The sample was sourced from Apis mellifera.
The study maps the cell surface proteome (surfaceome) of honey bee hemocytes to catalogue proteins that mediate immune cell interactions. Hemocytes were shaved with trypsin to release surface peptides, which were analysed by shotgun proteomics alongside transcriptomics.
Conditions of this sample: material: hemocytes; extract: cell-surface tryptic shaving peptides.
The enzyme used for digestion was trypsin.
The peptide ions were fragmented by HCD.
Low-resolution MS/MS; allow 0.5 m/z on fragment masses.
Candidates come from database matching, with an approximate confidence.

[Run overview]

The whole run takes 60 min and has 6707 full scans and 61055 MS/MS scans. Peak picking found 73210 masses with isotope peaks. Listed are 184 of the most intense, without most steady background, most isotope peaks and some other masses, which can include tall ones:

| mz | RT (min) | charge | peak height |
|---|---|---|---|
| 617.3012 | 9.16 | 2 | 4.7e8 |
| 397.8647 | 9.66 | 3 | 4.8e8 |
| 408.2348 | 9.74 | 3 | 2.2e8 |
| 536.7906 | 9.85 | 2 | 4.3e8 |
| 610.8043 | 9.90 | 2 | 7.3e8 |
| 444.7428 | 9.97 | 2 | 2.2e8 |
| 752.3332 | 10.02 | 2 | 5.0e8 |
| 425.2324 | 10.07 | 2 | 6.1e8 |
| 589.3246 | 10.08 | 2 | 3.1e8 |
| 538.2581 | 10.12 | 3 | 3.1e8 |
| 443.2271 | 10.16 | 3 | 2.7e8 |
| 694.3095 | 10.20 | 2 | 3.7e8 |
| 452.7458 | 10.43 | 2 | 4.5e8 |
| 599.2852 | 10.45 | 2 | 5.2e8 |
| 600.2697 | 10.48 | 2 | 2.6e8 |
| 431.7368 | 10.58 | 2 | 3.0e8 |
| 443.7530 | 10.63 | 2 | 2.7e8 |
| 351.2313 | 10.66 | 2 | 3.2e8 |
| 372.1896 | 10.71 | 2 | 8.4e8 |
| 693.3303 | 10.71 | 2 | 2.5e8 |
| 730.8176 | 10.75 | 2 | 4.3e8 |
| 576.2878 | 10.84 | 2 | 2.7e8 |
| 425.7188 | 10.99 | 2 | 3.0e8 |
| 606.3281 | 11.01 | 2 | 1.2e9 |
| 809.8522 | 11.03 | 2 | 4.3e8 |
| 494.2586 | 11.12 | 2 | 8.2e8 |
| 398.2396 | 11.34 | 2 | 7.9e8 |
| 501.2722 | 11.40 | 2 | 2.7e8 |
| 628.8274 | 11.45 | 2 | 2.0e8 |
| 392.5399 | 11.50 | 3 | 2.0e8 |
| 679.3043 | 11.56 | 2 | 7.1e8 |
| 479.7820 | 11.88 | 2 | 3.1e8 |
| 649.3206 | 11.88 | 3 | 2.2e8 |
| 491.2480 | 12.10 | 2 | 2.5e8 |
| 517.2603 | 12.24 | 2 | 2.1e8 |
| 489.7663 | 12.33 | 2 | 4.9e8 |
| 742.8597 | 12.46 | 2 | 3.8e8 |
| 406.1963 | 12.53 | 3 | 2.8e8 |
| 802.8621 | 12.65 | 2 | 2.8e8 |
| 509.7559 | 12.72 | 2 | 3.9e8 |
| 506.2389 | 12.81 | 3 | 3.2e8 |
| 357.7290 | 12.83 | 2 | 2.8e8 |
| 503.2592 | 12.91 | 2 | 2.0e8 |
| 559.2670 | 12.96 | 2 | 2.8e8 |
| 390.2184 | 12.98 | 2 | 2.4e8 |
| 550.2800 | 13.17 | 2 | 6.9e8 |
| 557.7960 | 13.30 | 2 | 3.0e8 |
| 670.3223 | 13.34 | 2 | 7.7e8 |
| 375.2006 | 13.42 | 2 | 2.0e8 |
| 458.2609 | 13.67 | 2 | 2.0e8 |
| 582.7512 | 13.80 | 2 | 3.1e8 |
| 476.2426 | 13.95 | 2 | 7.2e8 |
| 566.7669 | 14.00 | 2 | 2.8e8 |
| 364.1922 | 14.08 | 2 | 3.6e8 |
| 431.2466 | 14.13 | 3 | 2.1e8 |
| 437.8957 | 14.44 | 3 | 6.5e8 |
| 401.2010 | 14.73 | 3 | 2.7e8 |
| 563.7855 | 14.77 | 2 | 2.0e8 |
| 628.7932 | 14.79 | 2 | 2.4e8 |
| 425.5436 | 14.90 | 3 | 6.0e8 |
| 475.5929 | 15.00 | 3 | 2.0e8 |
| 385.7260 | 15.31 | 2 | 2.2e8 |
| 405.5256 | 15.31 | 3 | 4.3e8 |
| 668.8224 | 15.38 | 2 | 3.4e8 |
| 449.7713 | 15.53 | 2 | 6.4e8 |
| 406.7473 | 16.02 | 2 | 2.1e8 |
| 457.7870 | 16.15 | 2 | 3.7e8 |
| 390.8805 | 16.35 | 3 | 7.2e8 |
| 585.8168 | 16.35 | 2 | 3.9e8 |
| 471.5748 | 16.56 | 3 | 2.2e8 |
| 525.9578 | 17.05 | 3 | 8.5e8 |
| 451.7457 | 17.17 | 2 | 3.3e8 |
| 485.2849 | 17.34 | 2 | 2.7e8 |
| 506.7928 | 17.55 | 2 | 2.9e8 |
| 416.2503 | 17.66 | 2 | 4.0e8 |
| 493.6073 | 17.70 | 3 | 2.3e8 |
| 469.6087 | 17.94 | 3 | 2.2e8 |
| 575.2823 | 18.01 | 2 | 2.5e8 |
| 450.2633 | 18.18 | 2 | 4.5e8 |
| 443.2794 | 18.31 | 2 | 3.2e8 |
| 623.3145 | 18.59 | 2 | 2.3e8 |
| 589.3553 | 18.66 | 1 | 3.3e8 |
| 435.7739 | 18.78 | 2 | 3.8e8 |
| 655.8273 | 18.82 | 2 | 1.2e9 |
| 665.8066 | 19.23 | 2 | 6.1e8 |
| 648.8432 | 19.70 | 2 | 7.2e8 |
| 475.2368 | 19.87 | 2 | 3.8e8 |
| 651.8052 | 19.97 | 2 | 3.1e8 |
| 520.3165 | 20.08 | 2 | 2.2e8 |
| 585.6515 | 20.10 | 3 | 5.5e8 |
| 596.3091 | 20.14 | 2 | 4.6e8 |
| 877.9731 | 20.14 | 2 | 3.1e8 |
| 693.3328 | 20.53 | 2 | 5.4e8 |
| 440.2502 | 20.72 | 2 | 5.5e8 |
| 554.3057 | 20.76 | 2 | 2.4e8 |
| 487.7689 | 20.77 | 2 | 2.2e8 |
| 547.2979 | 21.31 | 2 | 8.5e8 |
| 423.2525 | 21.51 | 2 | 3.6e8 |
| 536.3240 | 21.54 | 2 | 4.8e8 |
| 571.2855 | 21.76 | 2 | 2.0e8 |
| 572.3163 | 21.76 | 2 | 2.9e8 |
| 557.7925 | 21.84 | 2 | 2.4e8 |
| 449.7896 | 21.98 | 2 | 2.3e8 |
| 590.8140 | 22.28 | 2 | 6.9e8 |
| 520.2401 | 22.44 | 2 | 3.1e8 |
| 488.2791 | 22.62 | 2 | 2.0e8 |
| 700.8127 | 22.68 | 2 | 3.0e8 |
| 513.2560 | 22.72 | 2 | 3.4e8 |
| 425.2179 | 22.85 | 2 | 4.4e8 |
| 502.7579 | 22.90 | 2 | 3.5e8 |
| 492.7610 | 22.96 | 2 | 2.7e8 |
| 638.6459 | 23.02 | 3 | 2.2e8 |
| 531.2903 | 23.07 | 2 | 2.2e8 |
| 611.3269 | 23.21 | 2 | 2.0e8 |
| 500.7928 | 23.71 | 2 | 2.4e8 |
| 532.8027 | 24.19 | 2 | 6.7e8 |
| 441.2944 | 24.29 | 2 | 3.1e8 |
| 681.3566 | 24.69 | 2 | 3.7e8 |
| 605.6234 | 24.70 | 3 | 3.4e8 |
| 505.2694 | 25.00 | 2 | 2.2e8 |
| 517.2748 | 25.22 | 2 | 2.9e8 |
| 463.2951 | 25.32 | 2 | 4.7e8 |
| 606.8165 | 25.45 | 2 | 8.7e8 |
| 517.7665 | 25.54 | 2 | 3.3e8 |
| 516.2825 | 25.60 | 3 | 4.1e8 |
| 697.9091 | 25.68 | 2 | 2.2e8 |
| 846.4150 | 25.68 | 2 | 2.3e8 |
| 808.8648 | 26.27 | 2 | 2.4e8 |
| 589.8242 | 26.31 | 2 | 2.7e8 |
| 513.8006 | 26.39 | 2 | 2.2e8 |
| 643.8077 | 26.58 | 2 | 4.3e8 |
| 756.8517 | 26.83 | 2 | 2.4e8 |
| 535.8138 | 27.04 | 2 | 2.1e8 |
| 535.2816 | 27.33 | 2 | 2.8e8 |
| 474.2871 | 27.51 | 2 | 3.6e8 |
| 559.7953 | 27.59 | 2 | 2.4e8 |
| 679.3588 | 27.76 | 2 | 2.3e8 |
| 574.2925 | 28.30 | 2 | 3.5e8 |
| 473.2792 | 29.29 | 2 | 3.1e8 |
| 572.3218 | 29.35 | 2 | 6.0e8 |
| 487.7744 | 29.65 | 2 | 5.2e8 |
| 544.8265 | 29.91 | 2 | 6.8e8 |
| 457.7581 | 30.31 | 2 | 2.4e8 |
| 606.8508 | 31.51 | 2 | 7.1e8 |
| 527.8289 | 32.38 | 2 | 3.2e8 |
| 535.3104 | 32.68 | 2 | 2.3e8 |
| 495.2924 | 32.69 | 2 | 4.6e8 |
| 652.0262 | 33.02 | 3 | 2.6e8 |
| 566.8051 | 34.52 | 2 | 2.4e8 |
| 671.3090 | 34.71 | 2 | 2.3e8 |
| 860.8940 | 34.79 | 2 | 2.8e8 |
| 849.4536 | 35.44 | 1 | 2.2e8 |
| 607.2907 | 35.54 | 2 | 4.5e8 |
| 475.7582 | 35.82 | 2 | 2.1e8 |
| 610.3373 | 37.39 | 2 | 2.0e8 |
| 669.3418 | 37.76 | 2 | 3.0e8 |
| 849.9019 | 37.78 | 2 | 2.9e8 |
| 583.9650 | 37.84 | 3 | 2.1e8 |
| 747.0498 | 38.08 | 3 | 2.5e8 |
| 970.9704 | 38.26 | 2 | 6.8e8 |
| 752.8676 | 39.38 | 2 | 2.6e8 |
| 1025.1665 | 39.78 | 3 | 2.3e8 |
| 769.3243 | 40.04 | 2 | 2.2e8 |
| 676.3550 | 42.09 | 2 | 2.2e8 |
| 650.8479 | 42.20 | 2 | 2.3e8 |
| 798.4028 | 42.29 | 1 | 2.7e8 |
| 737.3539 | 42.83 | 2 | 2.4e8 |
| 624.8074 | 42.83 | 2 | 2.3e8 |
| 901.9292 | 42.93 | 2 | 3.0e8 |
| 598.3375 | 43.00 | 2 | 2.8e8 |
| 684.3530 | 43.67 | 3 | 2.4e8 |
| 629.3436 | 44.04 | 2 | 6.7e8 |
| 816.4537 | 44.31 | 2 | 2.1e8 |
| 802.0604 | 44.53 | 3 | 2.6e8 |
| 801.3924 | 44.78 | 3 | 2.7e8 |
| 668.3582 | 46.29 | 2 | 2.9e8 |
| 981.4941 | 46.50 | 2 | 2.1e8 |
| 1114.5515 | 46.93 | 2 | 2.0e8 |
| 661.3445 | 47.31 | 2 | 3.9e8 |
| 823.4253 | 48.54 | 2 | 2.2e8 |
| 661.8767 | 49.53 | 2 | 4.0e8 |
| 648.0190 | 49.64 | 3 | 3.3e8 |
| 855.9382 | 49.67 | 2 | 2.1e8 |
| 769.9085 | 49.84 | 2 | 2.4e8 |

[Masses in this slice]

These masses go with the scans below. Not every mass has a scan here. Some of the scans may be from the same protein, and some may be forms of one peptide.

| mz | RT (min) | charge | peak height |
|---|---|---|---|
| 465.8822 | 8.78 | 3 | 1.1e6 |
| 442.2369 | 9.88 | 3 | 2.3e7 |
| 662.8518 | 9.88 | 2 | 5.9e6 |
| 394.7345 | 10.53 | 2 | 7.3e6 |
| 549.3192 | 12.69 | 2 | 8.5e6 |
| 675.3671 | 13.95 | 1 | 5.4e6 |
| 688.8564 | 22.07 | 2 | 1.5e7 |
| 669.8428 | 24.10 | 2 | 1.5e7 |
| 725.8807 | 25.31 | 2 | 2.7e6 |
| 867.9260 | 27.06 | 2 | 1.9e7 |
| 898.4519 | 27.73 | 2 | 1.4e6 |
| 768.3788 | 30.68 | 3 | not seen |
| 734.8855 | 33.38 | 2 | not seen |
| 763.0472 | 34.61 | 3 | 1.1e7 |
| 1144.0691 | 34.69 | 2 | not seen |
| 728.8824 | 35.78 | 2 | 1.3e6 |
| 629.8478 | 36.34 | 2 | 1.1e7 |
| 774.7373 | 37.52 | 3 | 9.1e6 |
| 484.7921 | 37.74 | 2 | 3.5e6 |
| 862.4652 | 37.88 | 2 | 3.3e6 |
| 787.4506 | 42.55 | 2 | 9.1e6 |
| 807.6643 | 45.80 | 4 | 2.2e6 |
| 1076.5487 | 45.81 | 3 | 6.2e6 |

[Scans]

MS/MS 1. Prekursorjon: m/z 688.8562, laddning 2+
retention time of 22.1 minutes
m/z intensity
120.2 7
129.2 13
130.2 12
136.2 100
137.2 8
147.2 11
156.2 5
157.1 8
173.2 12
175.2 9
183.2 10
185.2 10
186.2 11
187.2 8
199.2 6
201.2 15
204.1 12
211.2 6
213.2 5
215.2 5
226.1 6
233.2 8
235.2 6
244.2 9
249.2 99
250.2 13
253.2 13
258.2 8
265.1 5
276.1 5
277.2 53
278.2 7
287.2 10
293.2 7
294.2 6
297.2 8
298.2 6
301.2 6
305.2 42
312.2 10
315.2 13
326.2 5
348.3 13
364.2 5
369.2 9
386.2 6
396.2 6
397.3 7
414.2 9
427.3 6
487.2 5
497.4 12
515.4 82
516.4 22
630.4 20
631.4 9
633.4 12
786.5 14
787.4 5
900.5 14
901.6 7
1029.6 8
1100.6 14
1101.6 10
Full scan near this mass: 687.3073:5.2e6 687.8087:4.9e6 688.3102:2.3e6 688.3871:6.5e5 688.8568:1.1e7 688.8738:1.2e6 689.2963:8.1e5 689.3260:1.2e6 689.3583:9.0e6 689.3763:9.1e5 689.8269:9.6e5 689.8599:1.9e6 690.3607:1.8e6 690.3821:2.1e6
Interpreted peaks: 129.2 is y(1)-H2O+, 147.2 is y(1)+, 186.2 is y(2)-H2O+, 204.1 is y(2)+, 249.2 is a(2)+, 277.2 is b(2)+, 287.2 is y(3)-H2O+, 305.2 is y(3)+, 348.3 is b(3)+, 497.4 is y(5)-H2O+, 515.4 is y(5)+, 516.4 is y(5)+ 13C, 630.4 is y(6)+ or b(6)-H2O+, 786.5 is y(8)+, 787.4 is y(8)+ 13C, 900.5 is y(9)+, 901.6 is y(9)+ 13C, 1029.6 is y(10)+, 1100.6 is y(11)+, 1101.6 is y(11)+ 13C
Interpretation: YLAENGVDPITGK [99%]
Protein: Pre-mRNA-processing factor 19 (408750, A0A7M7R4T2)

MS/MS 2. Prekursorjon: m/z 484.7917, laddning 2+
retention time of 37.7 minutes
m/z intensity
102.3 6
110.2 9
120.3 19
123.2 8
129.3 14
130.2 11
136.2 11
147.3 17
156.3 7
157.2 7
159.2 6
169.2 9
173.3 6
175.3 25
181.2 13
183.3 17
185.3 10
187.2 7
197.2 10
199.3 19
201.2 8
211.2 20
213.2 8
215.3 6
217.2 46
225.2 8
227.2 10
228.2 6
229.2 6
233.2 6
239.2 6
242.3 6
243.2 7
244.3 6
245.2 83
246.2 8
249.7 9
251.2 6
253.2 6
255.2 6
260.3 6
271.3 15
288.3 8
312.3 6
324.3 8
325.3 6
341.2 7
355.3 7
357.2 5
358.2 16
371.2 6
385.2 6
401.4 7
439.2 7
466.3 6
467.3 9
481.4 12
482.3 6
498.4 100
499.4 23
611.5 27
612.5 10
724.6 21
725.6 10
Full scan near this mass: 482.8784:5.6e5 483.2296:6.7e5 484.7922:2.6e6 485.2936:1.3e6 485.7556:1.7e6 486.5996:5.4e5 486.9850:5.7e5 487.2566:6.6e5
Interpreted peaks: 175.3 is y(1)+, 217.2 is a(2)+, 227.2 is b(2)-H2O+, 245.2 is b(2)+, 249.7 is y(4)++, 271.3 is y(2)-NH3+, 288.3 is y(2)+, 358.2 is b(3)+, 401.4 is y(3)+, 481.4 is y(4)-NH3+, 498.4 is y(4)+, 499.4 is y(4)+ 13C, 611.5 is y(5)+, 612.5 is y(5)+ 13C, 724.6 is y(6)+, 725.6 is y(6)+ 13C
Interpretation: DELLPIIR [95%]
Protein: Nucleotide exchange factor SIL1 (LOC724587, A0A7M7FY77)

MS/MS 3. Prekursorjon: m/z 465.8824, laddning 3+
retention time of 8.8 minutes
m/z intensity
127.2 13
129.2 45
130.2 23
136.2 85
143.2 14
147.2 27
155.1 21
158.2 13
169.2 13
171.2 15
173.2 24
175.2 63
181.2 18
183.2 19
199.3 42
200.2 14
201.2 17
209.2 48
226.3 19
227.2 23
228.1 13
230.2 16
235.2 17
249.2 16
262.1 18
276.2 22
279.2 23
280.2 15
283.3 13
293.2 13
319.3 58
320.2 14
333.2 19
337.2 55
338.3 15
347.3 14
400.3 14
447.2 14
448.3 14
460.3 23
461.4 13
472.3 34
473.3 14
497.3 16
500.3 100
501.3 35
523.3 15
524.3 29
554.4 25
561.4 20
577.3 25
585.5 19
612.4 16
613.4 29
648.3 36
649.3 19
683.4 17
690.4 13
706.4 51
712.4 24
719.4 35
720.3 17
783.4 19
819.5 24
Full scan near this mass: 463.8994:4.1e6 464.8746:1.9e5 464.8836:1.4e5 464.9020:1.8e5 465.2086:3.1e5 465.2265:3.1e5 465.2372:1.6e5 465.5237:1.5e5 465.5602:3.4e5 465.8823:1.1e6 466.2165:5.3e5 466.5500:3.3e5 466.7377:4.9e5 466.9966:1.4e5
Interpreted peaks: 136.2 is Imm-Y, 158.2 is y(1)-NH3+, 169.2 is b(3)++, 175.2 is y(1)+, 181.2 is a(2)+, 209.2 is b(2)+, 337.2 is b(3)+, 460.3 is precursor-H2O+++, 500.3 is b(4)+, 501.3 is b(4)+ 13C, 524.3 is y(4)+, 613.4 is b(5)+, 712.4 is y(6)+, 783.4 is y(7)+
Interpretation: HAQYIASTSM[Oxidation]DR [98%]
Protein: Pre-mRNA-processing factor 19 (408750, A0A7M7R4T2)

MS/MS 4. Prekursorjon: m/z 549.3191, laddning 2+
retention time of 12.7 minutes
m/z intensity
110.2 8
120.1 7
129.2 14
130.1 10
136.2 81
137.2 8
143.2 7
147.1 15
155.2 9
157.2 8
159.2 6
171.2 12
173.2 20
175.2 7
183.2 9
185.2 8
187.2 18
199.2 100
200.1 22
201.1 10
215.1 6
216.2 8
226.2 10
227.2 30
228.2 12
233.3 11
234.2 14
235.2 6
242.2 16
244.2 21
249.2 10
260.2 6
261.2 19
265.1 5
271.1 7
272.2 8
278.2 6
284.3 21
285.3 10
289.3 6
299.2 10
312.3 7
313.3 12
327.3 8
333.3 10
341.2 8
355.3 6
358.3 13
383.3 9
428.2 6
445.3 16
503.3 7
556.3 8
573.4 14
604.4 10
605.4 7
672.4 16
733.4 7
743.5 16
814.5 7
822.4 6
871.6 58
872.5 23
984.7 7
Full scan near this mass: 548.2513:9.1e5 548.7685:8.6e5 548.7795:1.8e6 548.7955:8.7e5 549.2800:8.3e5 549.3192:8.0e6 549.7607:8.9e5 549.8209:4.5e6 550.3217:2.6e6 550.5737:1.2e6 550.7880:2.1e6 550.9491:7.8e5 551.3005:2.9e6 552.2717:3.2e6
Interpreted peaks: 129.2 is y(1)-H2O+, 147.1 is y(1)+, 199.2 is a(2)+, 226.2 is y(2)-H2O+, 227.2 is b(2)+, 244.2 is y(2)+, 278.2 is y(5)-H2O++, 284.3 is b(3)+, 327.3 is a(4)+, 341.2 is y(3)-NH3+, 355.3 is b(4)+, 358.3 is y(3)+, 428.2 is y(4)-NH3+, 445.3 is y(4)+, 556.3 is y(5)-NH3+, 573.4 is y(5)+, 672.4 is y(6)+, 743.5 is y(7)+, 814.5 is y(8)+, 871.6 is y(9)+, 872.5 is y(9)+ 13C, 984.7 is y(10)+
Interpretation: LLGAAVQSNPK [99%]
Protein: Nucleotide exchange factor SIL1 (LOC724587, A0A7M7FY77)

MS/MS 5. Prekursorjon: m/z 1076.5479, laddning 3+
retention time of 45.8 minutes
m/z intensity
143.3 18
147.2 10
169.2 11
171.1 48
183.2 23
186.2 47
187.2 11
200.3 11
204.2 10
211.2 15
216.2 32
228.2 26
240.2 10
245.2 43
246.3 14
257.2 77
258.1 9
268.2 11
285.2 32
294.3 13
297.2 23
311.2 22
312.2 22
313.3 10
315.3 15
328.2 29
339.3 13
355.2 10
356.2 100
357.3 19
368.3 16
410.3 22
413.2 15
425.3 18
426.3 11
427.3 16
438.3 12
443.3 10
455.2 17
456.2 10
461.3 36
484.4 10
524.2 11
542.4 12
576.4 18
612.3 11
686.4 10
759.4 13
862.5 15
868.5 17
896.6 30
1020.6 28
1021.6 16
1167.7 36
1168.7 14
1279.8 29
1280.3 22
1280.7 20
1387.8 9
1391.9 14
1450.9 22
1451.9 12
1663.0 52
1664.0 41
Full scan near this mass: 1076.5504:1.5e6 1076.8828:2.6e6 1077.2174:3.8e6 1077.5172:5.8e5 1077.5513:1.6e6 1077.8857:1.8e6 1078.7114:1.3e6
Interpreted peaks: 143.3 is a(2)+, 147.2 is y(1)+, 171.1 is b(2)+, 200.3 is a(3)+, 228.2 is b(3)+ or y(2)-H2O+, 328.2 is a(4)+, 339.3 is b(4)-NH3+, 356.2 is b(4)+, 357.3 is b(4)+ 13C, 427.3 is a(5)+, 438.3 is b(5)-NH3+, 443.3 is y(4)-H2O+, 455.2 is b(5)+, 461.3 is y(4)+, 524.2 is b(6)-H2O+, 542.4 is b(6)+, 576.4 is y(5)+, 686.4 is y(6)-H2O+, 862.5 is y(8)+, 896.6 is y(25)+++, 1020.6 is y(10)+, 1021.6 is y(10)+ 13C, 1167.7 is y(11)+, 1168.7 is y(11)+ 13C, 1279.8 is y(24)++, 1450.9 is y(14)+, 1451.9 is y(14)+ 13C, 1663.0 is b(16)+ or y(16)+
Interpretation: VAGQVSQPLTTAQFHPDGLIFGTGTQDSQVK [99%]
Protein: Pre-mRNA-processing factor 19 (408750, A0A7M7R4T2)

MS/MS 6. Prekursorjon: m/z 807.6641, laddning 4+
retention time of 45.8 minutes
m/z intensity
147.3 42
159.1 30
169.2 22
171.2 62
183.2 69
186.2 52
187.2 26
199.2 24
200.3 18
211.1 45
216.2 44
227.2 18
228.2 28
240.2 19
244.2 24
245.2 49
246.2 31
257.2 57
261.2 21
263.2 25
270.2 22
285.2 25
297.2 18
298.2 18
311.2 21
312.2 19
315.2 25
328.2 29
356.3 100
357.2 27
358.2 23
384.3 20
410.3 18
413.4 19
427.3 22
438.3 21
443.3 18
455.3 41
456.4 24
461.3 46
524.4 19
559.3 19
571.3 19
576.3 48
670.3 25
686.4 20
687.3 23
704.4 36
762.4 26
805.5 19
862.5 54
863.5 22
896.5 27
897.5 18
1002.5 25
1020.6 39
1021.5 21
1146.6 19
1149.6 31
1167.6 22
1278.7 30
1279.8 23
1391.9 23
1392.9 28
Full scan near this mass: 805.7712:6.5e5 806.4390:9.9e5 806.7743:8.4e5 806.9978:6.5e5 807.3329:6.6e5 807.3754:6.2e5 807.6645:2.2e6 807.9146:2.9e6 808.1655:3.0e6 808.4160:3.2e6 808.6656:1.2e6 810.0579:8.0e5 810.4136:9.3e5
The same neutral mass as scan 5, at another charge and at about the same time. Shared peaks include scan 5's b(4)+, b(5)+, y(1)+, y(4)+, y(5)+, y(8)+, y(10)+ and y(11)+.
Interpreted peaks: 147.3 is y(1)+, 171.2 is b(2)+, 228.2 is b(3)+, 246.2 is y(2)+, 328.2 is a(4)+, 356.3 is b(4)+, 427.3 is a(5)+, 438.3 is b(5)-NH3+, 443.3 is y(4)-H2O+, 455.3 is b(5)+, 461.3 is y(4)+, 524.4 is b(6)-H2O+, 559.3 is y(5)-NH3+, 576.3 is y(5)+, 670.3 is b(7)+, 686.4 is y(6)-H2O+, 687.3 is y(6)-NH3+, 704.4 is y(6)+, 805.5 is y(7)+, 862.5 is y(8)+, 1002.5 is y(10)-H2O+, 1020.6 is y(10)+, 1021.5 is y(10)+ 13C, 1149.6 is y(11)-H2O+, 1167.6 is y(11)+
Interpretation: VAGQVSQPLTTAQFHPDGLIFGTGTQDSQVK [99%]
Protein: Pre-mRNA-processing factor 19 (408750, A0A7M7R4T2)

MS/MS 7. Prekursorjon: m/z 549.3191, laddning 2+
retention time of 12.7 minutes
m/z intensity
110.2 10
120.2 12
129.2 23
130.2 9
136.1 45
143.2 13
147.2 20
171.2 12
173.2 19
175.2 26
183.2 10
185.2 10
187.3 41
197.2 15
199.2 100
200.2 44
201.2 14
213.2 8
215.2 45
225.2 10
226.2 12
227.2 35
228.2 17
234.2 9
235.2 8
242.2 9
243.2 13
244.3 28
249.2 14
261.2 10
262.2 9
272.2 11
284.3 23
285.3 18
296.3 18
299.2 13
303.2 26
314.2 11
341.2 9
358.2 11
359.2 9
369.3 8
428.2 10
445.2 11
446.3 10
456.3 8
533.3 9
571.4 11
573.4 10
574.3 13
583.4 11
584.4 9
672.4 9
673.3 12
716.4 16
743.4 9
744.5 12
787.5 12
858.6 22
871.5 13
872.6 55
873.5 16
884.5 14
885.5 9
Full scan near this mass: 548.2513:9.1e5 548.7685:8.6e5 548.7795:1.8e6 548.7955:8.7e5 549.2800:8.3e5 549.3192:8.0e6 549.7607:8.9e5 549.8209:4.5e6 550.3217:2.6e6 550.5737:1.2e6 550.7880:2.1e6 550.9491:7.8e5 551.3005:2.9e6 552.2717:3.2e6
The same precursor as scan 4 and at about the same time. The peaks in common include scan 4's y(1)+, y(2)+, y(3)+, y(4)+, y(5)+, y(6)+, y(7)+ and y(9)+.
Interpreted peaks: 147.2 is y(1)+, 199.2 is a(2)+, 226.2 is y(2)-H2O+, 227.2 is b(2)+, 244.3 is y(2)+, 284.3 is b(3)+, 358.2 is y(3)+, 428.2 is y(4)-NH3+, 445.2 is y(4)+, 573.4 is y(5)+, 672.4 is y(6)+, 743.4 is y(7)+, 871.5 is y(9)+
Interpretation: LLGAAVQSNPK [99%]
Protein: Nucleotide exchange factor SIL1 (LOC724587, A0A7M7FY77)

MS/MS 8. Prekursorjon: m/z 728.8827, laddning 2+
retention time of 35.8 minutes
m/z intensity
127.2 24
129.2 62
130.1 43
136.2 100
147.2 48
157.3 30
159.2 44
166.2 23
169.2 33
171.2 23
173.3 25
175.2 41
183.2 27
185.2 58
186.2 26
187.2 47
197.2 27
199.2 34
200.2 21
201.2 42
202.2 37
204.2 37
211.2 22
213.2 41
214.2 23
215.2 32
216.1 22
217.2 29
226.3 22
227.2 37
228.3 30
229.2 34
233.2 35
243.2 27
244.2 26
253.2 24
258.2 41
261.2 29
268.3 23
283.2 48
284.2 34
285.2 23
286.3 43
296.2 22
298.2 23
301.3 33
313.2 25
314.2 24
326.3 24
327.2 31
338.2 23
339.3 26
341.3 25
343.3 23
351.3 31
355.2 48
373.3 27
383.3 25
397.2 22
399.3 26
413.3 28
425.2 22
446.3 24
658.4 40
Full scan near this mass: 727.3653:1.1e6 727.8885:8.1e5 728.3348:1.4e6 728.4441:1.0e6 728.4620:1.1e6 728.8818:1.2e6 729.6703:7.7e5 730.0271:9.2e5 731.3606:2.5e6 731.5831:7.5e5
Interpreted peaks: 129.2 is y(1)-H2O+, 147.2 is y(1)+, 159.2 is Imm-W, 204.2 is y(2)+, 258.2 is a(2)+, 268.3 is b(2)-H2O+, 286.3 is b(2)+, 351.3 is y(3)+, 399.3 is b(3)+, 446.3 is y(4)-H2O+
Interpretation: VWIDHGGVEIFGK [99%]
Protein: Nucleotide exchange factor SIL1 (LOC724587, A0A7M7FY77)

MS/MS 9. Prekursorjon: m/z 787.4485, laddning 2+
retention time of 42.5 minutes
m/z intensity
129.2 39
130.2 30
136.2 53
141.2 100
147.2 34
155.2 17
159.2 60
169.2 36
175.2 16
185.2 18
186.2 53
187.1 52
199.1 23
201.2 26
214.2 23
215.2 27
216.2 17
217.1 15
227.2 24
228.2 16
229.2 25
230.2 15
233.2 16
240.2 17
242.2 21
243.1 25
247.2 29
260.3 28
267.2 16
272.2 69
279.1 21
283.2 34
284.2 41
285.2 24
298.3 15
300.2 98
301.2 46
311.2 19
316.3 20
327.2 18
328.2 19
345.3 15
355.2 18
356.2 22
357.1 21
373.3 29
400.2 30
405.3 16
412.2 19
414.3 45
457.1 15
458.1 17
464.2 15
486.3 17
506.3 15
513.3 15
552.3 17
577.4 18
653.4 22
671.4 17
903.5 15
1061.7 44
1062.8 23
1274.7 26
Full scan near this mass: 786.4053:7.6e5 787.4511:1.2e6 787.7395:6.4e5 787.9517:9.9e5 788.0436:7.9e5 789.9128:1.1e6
Interpreted peaks: 129.2 is y(1)-H2O+, 147.2 is y(1)+, 159.2 is Imm-W, 242.2 is y(2)-H2O+, 260.3 is y(2)+, 272.2 is a(2)+, 300.2 is b(2)+, 373.3 is y(3)+, 414.3 is b(3)+, 486.3 is y(4)+, 513.3 is b(4)+, 552.3 is b(5)-H2O+, 653.4 is b(6)-H2O+, 671.4 is b(6)+, 903.5 is y(8)+, 1061.7 is y(10)+, 1062.8 is y(10)+ 13C, 1274.7 is y(12)+
Interpretation: IWNVGTSQTTLLLK [99%]
Protein: Pre-mRNA-processing factor 19 (408750, A0A7M7R4T2)

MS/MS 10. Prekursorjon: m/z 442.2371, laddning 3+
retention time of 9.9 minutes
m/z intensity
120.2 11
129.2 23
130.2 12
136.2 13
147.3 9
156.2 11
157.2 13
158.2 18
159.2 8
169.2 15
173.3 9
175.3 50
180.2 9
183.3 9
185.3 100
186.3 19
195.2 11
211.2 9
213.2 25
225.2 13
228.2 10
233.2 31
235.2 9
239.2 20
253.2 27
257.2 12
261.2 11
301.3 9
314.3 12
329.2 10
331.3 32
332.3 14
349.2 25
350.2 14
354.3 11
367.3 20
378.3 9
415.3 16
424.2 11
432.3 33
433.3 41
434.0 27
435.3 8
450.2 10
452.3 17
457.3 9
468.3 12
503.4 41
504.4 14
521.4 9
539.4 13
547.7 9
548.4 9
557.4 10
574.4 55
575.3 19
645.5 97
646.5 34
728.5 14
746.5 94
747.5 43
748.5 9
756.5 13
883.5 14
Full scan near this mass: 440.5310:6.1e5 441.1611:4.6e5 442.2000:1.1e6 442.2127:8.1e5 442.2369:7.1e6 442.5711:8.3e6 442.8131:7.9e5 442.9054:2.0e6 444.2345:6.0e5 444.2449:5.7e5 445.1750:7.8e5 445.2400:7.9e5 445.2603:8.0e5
Interpreted peaks: 157.2 is y(1)-H2O+, 158.2 is y(1)-NH3+, 175.3 is y(1)+, 185.3 is a(2)+, 195.2 is b(2)-H2O+, 213.2 is b(2)+, 331.3 is y(3)+, 415.3 is y(4)-NH3+, 432.3 is y(4)+, 503.4 is y(5)+, 504.4 is y(5)+ 13C, 574.4 is y(6)+, 575.3 is y(6)+ 13C, 645.5 is y(7)+, 646.5 is y(7)+ 13C, 746.5 is y(8)+, 747.5 is y(8)+ 13C, 883.5 is y(9)+
Interpretation: VLNDHTAAATGVR [99%]
Protein: Pre-mRNA-processing factor 19 (408750, A0A7M7R4T2)

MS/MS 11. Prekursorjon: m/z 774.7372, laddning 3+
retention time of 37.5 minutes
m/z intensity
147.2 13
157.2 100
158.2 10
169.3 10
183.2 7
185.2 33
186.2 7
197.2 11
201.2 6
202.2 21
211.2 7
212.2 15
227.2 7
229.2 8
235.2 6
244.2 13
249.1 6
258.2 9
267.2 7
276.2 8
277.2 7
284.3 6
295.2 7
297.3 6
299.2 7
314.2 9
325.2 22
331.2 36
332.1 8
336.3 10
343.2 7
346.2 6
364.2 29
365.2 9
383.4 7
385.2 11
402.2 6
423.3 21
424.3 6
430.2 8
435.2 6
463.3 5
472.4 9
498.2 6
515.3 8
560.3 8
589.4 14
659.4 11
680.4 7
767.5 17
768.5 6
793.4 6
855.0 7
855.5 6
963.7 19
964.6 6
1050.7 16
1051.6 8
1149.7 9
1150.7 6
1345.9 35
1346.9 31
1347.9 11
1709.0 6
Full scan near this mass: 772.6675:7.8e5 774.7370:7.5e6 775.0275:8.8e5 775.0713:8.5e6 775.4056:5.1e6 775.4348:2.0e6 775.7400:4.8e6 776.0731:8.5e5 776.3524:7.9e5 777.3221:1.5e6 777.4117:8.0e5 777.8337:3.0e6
Interpreted peaks: 147.2 is y(1)+, 157.2 is a(2)+, 185.2 is b(2)+, 212.2 is y(3)++, 244.2 is a(3)+, 258.2 is y(2)-H2O+ or b(5)++, 276.2 is y(2)+, 423.3 is y(3)+, 424.3 is y(3)+ 13C, 515.3 is b(5)+, 767.5 is y(7)+, 768.5 is y(7)+ 13C, 855.0 is y(16)++, 963.7 is y(9)+, 964.6 is y(9)+ 13C, 1050.7 is y(10)+, 1051.6 is y(10)+ 13C, 1149.7 is y(11)+, 1150.7 is y(11)+ 13C, 1345.9 is y(13)+, 1346.9 is y(13)+ 13C, 1709.0 is y(16)+
Interpretation: AISNEVPEHPVVSPVSGSIFEK [99%]
Protein: Pre-mRNA-processing factor 19 (408750, A0A7M7R4T2)

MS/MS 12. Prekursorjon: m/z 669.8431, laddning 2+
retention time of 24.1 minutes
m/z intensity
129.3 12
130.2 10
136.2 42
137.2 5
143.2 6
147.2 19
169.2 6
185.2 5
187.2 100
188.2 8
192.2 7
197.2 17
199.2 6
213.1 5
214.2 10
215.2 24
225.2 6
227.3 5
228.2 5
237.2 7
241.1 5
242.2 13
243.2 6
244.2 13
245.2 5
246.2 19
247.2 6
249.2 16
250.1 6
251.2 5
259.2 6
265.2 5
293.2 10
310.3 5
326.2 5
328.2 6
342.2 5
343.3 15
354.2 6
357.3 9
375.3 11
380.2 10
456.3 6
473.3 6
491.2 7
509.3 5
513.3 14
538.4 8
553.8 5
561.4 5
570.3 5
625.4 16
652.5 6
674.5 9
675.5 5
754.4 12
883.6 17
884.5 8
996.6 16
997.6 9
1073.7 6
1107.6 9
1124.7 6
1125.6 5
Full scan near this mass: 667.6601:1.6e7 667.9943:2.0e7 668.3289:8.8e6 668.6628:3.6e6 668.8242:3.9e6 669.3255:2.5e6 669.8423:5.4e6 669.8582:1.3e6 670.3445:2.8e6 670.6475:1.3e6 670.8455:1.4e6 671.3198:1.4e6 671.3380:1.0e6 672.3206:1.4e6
Interpreted peaks: 129.3 is y(1)-H2O+, 136.2 is Imm-Y, 147.2 is y(1)+, 187.2 is a(2)+, 197.2 is b(2)-H2O+, 215.2 is b(2)+, 228.2 is y(2)-H2O+, 246.2 is y(2)+, 326.2 is b(3)-NH3+, 343.3 is b(3)+, 357.3 is y(3)-H2O+, 375.3 is y(3)+, 456.3 is b(4)+, 538.4 is y(4)+, 625.4 is y(5)+, 754.4 is y(6)+, 883.6 is y(7)+, 884.5 is y(7)+ 13C, 996.6 is y(8)+, 997.6 is y(8)+ 13C, 1107.6 is y(9)-NH3+, 1124.7 is y(9)+, 1125.6 is y(9)+ 13C
Interpretation: TLQLEESYEVK [99%]
Protein: Pre-mRNA-processing factor 19 (408750, A0A7M7R4T2)

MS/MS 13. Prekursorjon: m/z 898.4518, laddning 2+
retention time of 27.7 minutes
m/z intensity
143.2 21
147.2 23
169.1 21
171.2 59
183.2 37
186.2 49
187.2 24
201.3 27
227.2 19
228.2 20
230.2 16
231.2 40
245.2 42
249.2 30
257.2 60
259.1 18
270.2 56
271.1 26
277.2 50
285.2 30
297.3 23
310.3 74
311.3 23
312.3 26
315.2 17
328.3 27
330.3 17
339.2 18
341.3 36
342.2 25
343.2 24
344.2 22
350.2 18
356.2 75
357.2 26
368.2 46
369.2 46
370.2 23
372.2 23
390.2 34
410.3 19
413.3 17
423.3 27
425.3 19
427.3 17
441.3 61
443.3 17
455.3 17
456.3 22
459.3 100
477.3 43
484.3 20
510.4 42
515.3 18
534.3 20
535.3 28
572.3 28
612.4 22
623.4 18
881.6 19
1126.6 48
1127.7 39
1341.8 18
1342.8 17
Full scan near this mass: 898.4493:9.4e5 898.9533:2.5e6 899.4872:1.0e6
Relative to scan 5, this peptide measures about 1431.73 Da lighter. The peaks in common include scan 5's b(2)+, b(4)+ and b(5)+.
Interpreted peaks: 143.2 is a(2)+, 171.2 is b(2)+, 228.2 is b(3)+, 231.2 is y(2)+, 328.3 is a(4)+, 339.2 is b(4)-NH3+, 350.2 is y(3)-H2O+, 356.2 is b(4)+, 357.2 is b(4)+ 13C, 368.2 is y(3)+, 427.3 is a(5)+, 455.3 is b(5)+, 515.3 is y(4)+, 1126.6 is y(10)+, 1127.7 is y(10)+ 13C, 1341.8 is y(12)+, 1342.8 is y(12)+ 13C
Interpretation: VAGQVSQPLTTAQFHPD [99%]
Protein: Pre-mRNA-processing factor 19 (408750, A0A7M7R4T2)

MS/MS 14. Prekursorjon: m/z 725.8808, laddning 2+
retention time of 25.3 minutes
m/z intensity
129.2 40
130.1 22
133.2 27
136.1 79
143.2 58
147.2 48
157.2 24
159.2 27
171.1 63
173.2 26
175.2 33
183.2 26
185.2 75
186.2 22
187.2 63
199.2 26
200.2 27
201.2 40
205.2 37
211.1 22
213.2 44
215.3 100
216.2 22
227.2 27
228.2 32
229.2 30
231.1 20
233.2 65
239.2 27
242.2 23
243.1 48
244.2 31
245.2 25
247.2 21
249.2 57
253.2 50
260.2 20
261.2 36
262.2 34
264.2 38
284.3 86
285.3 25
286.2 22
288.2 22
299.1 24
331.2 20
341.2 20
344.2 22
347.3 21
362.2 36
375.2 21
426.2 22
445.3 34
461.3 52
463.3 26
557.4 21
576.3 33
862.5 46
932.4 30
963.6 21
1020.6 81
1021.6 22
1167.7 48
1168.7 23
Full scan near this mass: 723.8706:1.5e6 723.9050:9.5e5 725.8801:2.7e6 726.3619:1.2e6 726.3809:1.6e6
Compared with scan 5, this peptide measures about 1776.87 Da lighter. The peaks in common include scan 5's y(1)+, y(4)+, y(5)+, y(8)+, y(10)+ and y(11)+.
Interpreted peaks: 129.2 is y(1)-H2O+, 143.2 is a(2)+, 147.2 is y(1)+, 171.1 is b(2)+, 228.2 is y(2)-H2O+, 284.3 is b(3)+, 461.3 is y(4)+, 576.3 is y(5)+, 862.5 is y(8)+, 963.6 is y(9)+, 1020.6 is y(10)+, 1021.6 is y(10)+ 13C, 1167.7 is y(11)+, 1168.7 is y(11)+ 13C
Interpretation: GLIFGTGTQDSQVK [99%]
Protein: Pre-mRNA-processing factor 19 (408750, A0A7M7R4T2)

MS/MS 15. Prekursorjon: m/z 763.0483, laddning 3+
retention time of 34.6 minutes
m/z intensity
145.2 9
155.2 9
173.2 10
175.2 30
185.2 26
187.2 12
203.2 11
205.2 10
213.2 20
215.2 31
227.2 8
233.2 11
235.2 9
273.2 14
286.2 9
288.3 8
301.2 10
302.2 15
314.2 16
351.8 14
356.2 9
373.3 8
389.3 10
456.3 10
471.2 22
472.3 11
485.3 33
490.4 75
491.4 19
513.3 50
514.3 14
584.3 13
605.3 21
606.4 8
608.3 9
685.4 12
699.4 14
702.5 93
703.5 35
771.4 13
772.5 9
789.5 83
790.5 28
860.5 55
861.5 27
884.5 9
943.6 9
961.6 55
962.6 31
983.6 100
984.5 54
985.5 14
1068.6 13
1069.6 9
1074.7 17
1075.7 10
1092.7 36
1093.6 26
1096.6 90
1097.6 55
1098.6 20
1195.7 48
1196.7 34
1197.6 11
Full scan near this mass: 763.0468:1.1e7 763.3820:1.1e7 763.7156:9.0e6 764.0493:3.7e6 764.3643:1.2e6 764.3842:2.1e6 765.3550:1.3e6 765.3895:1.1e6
Interpreted peaks: 175.2 is y(1)+, 185.2 is a(2)+, 213.2 is b(2)+, 288.3 is y(2)+, 351.8 is y(6)++, 389.3 is y(3)+, 485.3 is a(4)+, 490.4 is y(4)+, 491.4 is y(4)+ 13C, 513.3 is b(4)+, 514.3 is b(4)+ 13C, 605.3 is y(5)+, 606.4 is y(5)+ 13C, 685.4 is y(6)-NH3+, 702.5 is y(6)+, 703.5 is y(6)+ 13C, 789.5 is y(7)+, 790.5 is y(7)+ 13C, 860.5 is y(8)+, 861.5 is y(8)+ 13C, 943.6 is y(9)-H2O+, 961.6 is y(9)+, 962.6 is y(9)+ 13C, 983.6 is b(8)+, 984.5 is b(8)+ 13C, 1068.6 is a(9)+, 1092.7 is y(10)+, 1093.6 is y(10)+ 13C, 1096.6 is b(9)+, 1097.6 is b(9)+ 13C, 1195.7 is b(10)+, 1196.7 is b(10)+ 13C
Interpretation: VIYHPEEDIVMTASPDTTIR [99%]
Protein: Pre-mRNA-processing factor 19 (408750, A0A7M7R4T2)

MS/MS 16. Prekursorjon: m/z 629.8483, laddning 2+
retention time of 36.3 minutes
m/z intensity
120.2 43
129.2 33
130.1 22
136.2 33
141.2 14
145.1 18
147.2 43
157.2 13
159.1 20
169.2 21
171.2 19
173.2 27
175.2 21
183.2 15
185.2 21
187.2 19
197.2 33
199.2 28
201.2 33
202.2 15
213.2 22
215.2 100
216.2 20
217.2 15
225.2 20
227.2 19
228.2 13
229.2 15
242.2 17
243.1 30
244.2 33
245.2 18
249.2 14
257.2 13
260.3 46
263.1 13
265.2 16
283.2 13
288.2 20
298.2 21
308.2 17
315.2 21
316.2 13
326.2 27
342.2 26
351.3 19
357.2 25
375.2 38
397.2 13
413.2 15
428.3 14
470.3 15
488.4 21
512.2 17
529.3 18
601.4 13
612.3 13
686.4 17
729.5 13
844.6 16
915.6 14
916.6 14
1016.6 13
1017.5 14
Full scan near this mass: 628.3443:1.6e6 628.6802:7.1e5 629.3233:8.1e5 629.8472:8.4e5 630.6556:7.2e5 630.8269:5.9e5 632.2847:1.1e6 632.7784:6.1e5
Interpreted peaks: 129.2 is y(1)-H2O+, 147.2 is y(1)+, 215.2 is a(2)+, 225.2 is b(2)-H2O+, 243.1 is b(2)+, 260.3 is y(2)+, 326.2 is b(3)-H2O+, 375.2 is y(3)+, 397.2 is b(4)-H2O+, 488.4 is y(4)+, 512.2 is b(5)-H2O+, 601.4 is y(5)+, 729.5 is y(6)+, 844.6 is y(7)+, 915.6 is y(8)+, 1016.6 is y(9)+
Interpretation: ELTADQLIDIK [99%]
Protein: Pre-mRNA-processing factor 19 (408750, A0A7M7R4T2)

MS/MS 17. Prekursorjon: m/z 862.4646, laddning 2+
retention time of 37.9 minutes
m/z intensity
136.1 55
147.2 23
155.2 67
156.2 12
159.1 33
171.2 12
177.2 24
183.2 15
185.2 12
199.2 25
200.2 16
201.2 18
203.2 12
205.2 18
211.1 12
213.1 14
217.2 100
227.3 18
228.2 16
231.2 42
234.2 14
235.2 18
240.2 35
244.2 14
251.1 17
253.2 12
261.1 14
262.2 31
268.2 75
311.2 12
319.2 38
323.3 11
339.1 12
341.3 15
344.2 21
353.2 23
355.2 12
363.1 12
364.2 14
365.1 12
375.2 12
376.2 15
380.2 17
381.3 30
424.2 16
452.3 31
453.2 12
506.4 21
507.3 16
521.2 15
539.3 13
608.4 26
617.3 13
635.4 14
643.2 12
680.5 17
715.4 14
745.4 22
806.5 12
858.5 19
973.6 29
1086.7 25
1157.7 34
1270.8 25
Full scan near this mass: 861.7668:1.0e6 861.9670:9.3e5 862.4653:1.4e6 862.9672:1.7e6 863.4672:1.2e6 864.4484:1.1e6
Interpreted peaks: 147.2 is y(1)+, 159.1 is a(2)+, 217.2 is y(2)-NH3+, 234.2 is y(2)+, 323.3 is b(4)-H2O+, 341.3 is b(4)+, 521.2 is y(5)+, 608.4 is y(6)+, 745.4 is y(7)+, 858.5 is y(8)+, 973.6 is y(9)+, 1086.7 is y(10)+, 1157.7 is y(11)+, 1270.8 is y(12)+
Interpretation: SVPGILALDIHSADTSK [99%]
Protein: Pre-mRNA-processing factor 19 (408750, A0A7M7R4T2)

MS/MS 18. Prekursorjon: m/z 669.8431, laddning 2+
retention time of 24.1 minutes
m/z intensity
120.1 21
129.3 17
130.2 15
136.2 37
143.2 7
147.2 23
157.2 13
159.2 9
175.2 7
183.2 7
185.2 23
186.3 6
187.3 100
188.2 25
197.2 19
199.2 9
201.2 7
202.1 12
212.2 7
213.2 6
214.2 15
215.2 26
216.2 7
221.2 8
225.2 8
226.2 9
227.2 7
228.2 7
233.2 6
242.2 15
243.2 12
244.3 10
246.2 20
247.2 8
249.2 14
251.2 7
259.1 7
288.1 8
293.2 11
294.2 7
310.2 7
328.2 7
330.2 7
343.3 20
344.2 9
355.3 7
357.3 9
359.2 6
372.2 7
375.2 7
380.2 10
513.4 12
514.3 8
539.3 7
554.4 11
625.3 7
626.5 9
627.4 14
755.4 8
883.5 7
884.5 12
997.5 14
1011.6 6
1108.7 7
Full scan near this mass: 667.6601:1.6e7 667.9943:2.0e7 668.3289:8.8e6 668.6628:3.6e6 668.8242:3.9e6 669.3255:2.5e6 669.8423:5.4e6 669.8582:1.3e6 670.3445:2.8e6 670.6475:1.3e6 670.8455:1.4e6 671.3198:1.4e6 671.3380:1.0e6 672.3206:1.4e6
Same precursor as scan 12 and at about the same time. Recurring here: that scan's b(2)+, b(3)+, y(1)+, y(2)+, y(3)+, y(5)+ and y(7)+.
Interpreted peaks: 129.3 is y(1)-H2O+, 136.2 is Imm-Y, 147.2 is y(1)+, 187.3 is a(2)+, 197.2 is b(2)-H2O+, 215.2 is b(2)+, 246.2 is y(2)+, 343.3 is b(3)+, 357.3 is y(3)-H2O+, 375.2 is y(3)+, 625.3 is y(5)+, 883.5 is y(7)+
Interpretation: TLQLEESYEVK [99%]
Protein: Pre-mRNA-processing factor 19 (408750, A0A7M7R4T2)

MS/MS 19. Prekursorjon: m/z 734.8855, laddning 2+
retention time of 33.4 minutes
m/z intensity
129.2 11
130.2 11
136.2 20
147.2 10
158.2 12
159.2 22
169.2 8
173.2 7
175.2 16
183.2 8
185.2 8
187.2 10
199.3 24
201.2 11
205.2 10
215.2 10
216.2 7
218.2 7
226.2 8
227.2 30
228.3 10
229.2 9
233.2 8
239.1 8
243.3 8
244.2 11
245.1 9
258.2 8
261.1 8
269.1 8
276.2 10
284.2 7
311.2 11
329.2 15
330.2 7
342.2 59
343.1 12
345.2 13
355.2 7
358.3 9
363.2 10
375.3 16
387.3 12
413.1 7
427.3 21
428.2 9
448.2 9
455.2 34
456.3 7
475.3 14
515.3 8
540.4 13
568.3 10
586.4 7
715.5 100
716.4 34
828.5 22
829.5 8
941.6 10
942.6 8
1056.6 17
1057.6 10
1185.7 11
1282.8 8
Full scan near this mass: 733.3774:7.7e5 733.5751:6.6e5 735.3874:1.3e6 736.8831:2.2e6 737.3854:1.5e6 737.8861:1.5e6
Interpreted peaks: 158.2 is y(1)-NH3+, 159.2 is a(2)+, 169.2 is b(2)-H2O+, 175.2 is y(1)+, 187.2 is b(2)+, 284.2 is b(3)+, 358.3 is y(3)-NH3+ or y(6)++, 375.3 is y(3)+, 413.1 is b(4)+, 715.5 is y(6)+, 716.4 is y(6)+ 13C, 828.5 is y(7)+, 829.5 is y(7)+ 13C, 941.6 is y(8)+, 942.6 is y(8)+ 13C, 1056.6 is y(9)+, 1057.6 is y(9)+ 13C, 1185.7 is y(10)+, 1282.8 is y(11)+
Interpretation: SVPEDLLPQDSIR [99%]
Protein: Pre-mRNA-processing factor 19 (408750, A0A7M7R4T2)

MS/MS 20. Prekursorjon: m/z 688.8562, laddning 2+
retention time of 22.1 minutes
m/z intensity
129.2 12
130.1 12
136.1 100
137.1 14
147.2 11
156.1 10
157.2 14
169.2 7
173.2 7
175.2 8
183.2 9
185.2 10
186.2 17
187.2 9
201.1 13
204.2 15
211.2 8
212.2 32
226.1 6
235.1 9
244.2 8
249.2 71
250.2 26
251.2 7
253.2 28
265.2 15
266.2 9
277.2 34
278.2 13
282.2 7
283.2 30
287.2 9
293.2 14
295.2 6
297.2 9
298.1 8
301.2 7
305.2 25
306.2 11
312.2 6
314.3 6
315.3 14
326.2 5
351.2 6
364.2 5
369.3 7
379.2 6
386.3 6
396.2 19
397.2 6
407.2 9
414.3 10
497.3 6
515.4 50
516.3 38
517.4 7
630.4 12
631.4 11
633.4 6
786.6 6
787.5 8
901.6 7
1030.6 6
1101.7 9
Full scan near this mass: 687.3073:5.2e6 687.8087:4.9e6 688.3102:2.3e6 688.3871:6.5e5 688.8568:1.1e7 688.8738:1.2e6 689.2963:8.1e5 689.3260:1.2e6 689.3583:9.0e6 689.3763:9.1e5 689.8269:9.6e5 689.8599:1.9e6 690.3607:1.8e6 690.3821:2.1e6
Same precursor as scan 1 and at about the same time. Recurring here: that scan's b(2)+, y(1)+, y(2)+, y(3)+, y(5)+ and y(8)+.
Interpreted peaks: 129.2 is y(1)-H2O+, 130.1 is y(1)-NH3+, 147.2 is y(1)+, 186.2 is y(2)-H2O+, 204.2 is y(2)+, 249.2 is a(2)+, 277.2 is b(2)+, 287.2 is y(3)-H2O+, 305.2 is y(3)+, 497.3 is y(5)-H2O+, 515.4 is y(5)+, 630.4 is y(6)+, 786.6 is y(8)+
Interpretation: YLAENGVDPITGK [99%]
Protein: Pre-mRNA-processing factor 19 (408750, A0A7M7R4T2)

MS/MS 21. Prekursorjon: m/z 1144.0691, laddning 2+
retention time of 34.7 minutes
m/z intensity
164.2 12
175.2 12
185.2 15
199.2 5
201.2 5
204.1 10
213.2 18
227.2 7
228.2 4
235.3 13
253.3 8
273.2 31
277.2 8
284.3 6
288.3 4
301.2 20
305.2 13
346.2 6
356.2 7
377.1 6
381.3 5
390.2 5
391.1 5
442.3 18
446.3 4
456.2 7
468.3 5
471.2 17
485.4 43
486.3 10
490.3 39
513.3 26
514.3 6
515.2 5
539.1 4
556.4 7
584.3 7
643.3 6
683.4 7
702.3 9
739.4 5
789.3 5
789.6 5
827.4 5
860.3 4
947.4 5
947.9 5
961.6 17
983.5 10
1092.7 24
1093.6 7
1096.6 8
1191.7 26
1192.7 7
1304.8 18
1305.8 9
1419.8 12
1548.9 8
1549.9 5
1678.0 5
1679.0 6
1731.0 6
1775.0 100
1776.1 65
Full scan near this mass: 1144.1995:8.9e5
The same neutral mass as scan 15, in a different charge state and at about the same time. Shared peaks include that scan's b(9)+, y(1)+, y(2)+, y(4)+, y(6)+, y(7)+, y(9)+ and y(10)+.
Interpreted peaks: 175.2 is y(1)+, 185.2 is a(2)+, 213.2 is b(2)+, 288.3 is y(2)+, 485.4 is a(4)+, 490.3 is y(4)+, 513.3 is b(4)+, 514.3 is b(4)+ 13C, 702.3 is y(6)+, 739.4 is b(6)+, 789.6 is y(7)+, 961.6 is y(9)+, 983.5 is b(8)+, 1092.7 is y(10)+, 1093.6 is y(10)+ 13C, 1096.6 is b(9)+, 1191.7 is y(11)+, 1192.7 is y(11)+ 13C, 1304.8 is y(12)+, 1305.8 is y(12)+ 13C, 1419.8 is y(13)+, 1548.9 is y(14)+, 1549.9 is y(14)+ 13C, 1678.0 is y(15)+, 1679.0 is y(15)+ 13C, 1775.0 is y(16)+, 1776.1 is y(16)+ 13C
Interpretation: VIYHPEEDIVMTASPDTTIR [99%]
Protein: Pre-mRNA-processing factor 19 (408750, A0A7M7R4T2)

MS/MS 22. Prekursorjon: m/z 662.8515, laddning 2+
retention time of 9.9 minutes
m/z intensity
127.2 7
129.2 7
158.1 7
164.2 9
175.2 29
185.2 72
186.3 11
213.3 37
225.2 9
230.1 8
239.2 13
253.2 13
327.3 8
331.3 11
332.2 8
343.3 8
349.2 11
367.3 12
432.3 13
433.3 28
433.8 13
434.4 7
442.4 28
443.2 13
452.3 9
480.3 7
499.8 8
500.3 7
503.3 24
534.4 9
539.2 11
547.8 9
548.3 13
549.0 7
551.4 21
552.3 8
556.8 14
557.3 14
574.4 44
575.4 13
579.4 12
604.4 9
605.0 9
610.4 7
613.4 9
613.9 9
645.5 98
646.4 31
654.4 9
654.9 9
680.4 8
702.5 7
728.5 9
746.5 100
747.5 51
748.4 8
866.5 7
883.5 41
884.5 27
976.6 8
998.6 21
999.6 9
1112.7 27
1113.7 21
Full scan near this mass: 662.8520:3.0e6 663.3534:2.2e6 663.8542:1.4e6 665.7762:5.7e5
The same neutral mass as scan 10, in a different charge state and at about the same time. Recurring here: scan 10's y(1)+, y(3)+, y(4)+, y(5)+, y(6)+, y(7)+, y(8)+ and y(9)+.
Interpreted peaks: 158.1 is y(1)-NH3+, 175.2 is y(1)+, 185.2 is a(2)+, 213.3 is b(2)+, 327.3 is b(3)+, 331.3 is y(3)+, 432.3 is y(4)+, 442.4 is b(4)+ or y(9)++, 499.8 is y(10)++, 503.3 is y(5)+, 551.4 is a(5)+, 556.8 is y(11)++, 574.4 is y(6)+, 575.4 is y(6)+ 13C, 579.4 is b(5)+, 613.4 is y(12)++, 645.5 is y(7)+, 646.4 is y(7)+ 13C, 680.4 is b(6)+, 728.5 is y(8)-H2O+, 746.5 is y(8)+, 747.5 is y(8)+ 13C, 866.5 is y(9)-NH3+, 883.5 is y(9)+, 884.5 is y(9)+ 13C, 976.6 is b(10)-H2O+, 998.6 is y(10)+, 999.6 is y(10)+ 13C, 1112.7 is y(11)+, 1113.7 is y(11)+ 13C
Interpretation: VLNDHTAAATGVR [99%]
Protein: Pre-mRNA-processing factor 19 (408750, A0A7M7R4T2)

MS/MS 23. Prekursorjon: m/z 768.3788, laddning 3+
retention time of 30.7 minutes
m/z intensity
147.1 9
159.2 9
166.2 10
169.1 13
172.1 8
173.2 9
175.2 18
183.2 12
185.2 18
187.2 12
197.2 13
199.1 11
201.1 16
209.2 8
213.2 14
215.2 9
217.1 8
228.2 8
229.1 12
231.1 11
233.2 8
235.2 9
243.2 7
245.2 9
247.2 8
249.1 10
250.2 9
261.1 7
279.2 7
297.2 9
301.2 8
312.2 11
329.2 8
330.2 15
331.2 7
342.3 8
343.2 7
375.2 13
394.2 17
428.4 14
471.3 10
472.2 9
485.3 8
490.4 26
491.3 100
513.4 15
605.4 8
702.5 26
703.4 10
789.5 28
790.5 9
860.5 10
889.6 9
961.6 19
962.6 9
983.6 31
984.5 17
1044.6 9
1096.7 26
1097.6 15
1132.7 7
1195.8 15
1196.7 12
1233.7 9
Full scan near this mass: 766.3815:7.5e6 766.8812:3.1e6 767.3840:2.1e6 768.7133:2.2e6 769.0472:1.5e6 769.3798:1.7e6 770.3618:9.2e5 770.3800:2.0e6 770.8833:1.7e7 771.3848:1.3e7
Against scan 21, the neutral mass is about 15.99 Da heavier. Shared peaks include that scan's b(4)+, b(8)+, b(9)+, y(1)+, y(4)+, y(6)+, y(7)+ and y(9)+.
Interpreted peaks: 175.2 is y(1)+, 185.2 is a(2)+, 213.2 is b(2)+, 490.4 is y(4)+, 513.4 is b(4)+, 605.4 is y(5)+, 702.5 is y(6)+, 703.4 is y(6)+ 13C, 789.5 is y(7)+, 790.5 is y(7)+ 13C, 860.5 is y(8)+, 961.6 is y(9)+, 962.6 is y(9)+ 13C, 983.6 is b(8)+, 984.5 is b(8)+ 13C, 1096.7 is b(9)+, 1097.6 is b(9)+ 13C, 1195.8 is b(10)+, 1196.7 is b(10)+ 13C
Interpretation: VIYHPEEDIVM[Oxidation]TASPDTTIR [99%]
Protein: Pre-mRNA-processing factor 19 (408750, A0A7M7R4T2)

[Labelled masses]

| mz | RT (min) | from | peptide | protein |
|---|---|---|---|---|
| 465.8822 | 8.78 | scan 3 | HAQYIASTSM[Oxidation]DR | Pre-mRNA-processing factor 19 (A0A7M7R4T2) |
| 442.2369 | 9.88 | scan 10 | VLNDHTAAATGVR | Pre-mRNA-processing factor 19 (A0A7M7R4T2) |
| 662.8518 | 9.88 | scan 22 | VLNDHTAAATGVR | Pre-mRNA-processing factor 19 (A0A7M7R4T2) |
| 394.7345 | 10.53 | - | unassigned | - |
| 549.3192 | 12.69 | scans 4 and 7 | LLGAAVQSNPK | Nucleotide exchange factor SIL1 (A0A7M7FY77) |
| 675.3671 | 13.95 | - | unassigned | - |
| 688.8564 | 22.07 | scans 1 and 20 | YLAENGVDPITGK | Pre-mRNA-processing factor 19 (A0A7M7R4T2) |
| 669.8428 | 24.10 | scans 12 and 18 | TLQLEESYEVK | Pre-mRNA-processing factor 19 (A0A7M7R4T2) |
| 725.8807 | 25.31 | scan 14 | GLIFGTGTQDSQVK | Pre-mRNA-processing factor 19 (A0A7M7R4T2) |
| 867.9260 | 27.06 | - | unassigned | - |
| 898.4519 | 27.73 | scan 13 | VAGQVSQPLTTAQFHPD | Pre-mRNA-processing factor 19 (A0A7M7R4T2) |
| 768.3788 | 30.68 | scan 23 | VIYHPEEDIVM[Oxidation]TASPDTTIR | Pre-mRNA-processing factor 19 (A0A7M7R4T2) |
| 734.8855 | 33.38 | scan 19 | SVPEDLLPQDSIR | Pre-mRNA-processing factor 19 (A0A7M7R4T2) |
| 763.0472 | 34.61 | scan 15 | VIYHPEEDIVMTASPDTTIR | Pre-mRNA-processing factor 19 (A0A7M7R4T2) |
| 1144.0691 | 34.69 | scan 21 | VIYHPEEDIVMTASPDTTIR | Pre-mRNA-processing factor 19 (A0A7M7R4T2) |
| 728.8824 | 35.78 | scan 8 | VWIDHGGVEIFGK | Nucleotide exchange factor SIL1 (A0A7M7FY77) |
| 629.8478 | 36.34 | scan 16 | ELTADQLIDIK | Pre-mRNA-processing factor 19 (A0A7M7R4T2) |
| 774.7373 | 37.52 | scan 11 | AISNEVPEHPVVSPVSGSIFEK | Pre-mRNA-processing factor 19 (A0A7M7R4T2) |
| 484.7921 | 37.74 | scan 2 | DELLPIIR | Nucleotide exchange factor SIL1 (A0A7M7FY77) |
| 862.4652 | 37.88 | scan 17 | SVPGILALDIHSADTSK | Pre-mRNA-processing factor 19 (A0A7M7R4T2) |
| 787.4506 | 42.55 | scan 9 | IWNVGTSQTTLLLK | Pre-mRNA-processing factor 19 (A0A7M7R4T2) |
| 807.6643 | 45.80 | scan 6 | VAGQVSQPLTTAQFHPDGLIFGTGTQDSQVK | Pre-mRNA-processing factor 19 (A0A7M7R4T2) |
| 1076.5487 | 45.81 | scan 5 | VAGQVSQPLTTAQFHPDGLIFGTGTQDSQVK | Pre-mRNA-processing factor 19 (A0A7M7R4T2) |

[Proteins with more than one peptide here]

- Scans 1, 3, 5, 6, 9, 10, 11, 12, 13, 14, 15, 16, 17, 18, 19, 20, 21, 22 and 23: 13 peptides of Pre-mRNA-processing factor 19 (408750, A0A7M7R4T2). These scans cover residues 6-27, 33-56, 193-205, 220-236, 270-303, 344-374, 428-438, 469-481 and 485-496 of its 504 residues.
- Scans 2, 4, 7 and 8: 3 peptides of Nucleotide exchange factor SIL1 (LOC724587, A0A7M7FY77). These scans cover residues 262-272, 319-331 and 438-445 of its 471 residues.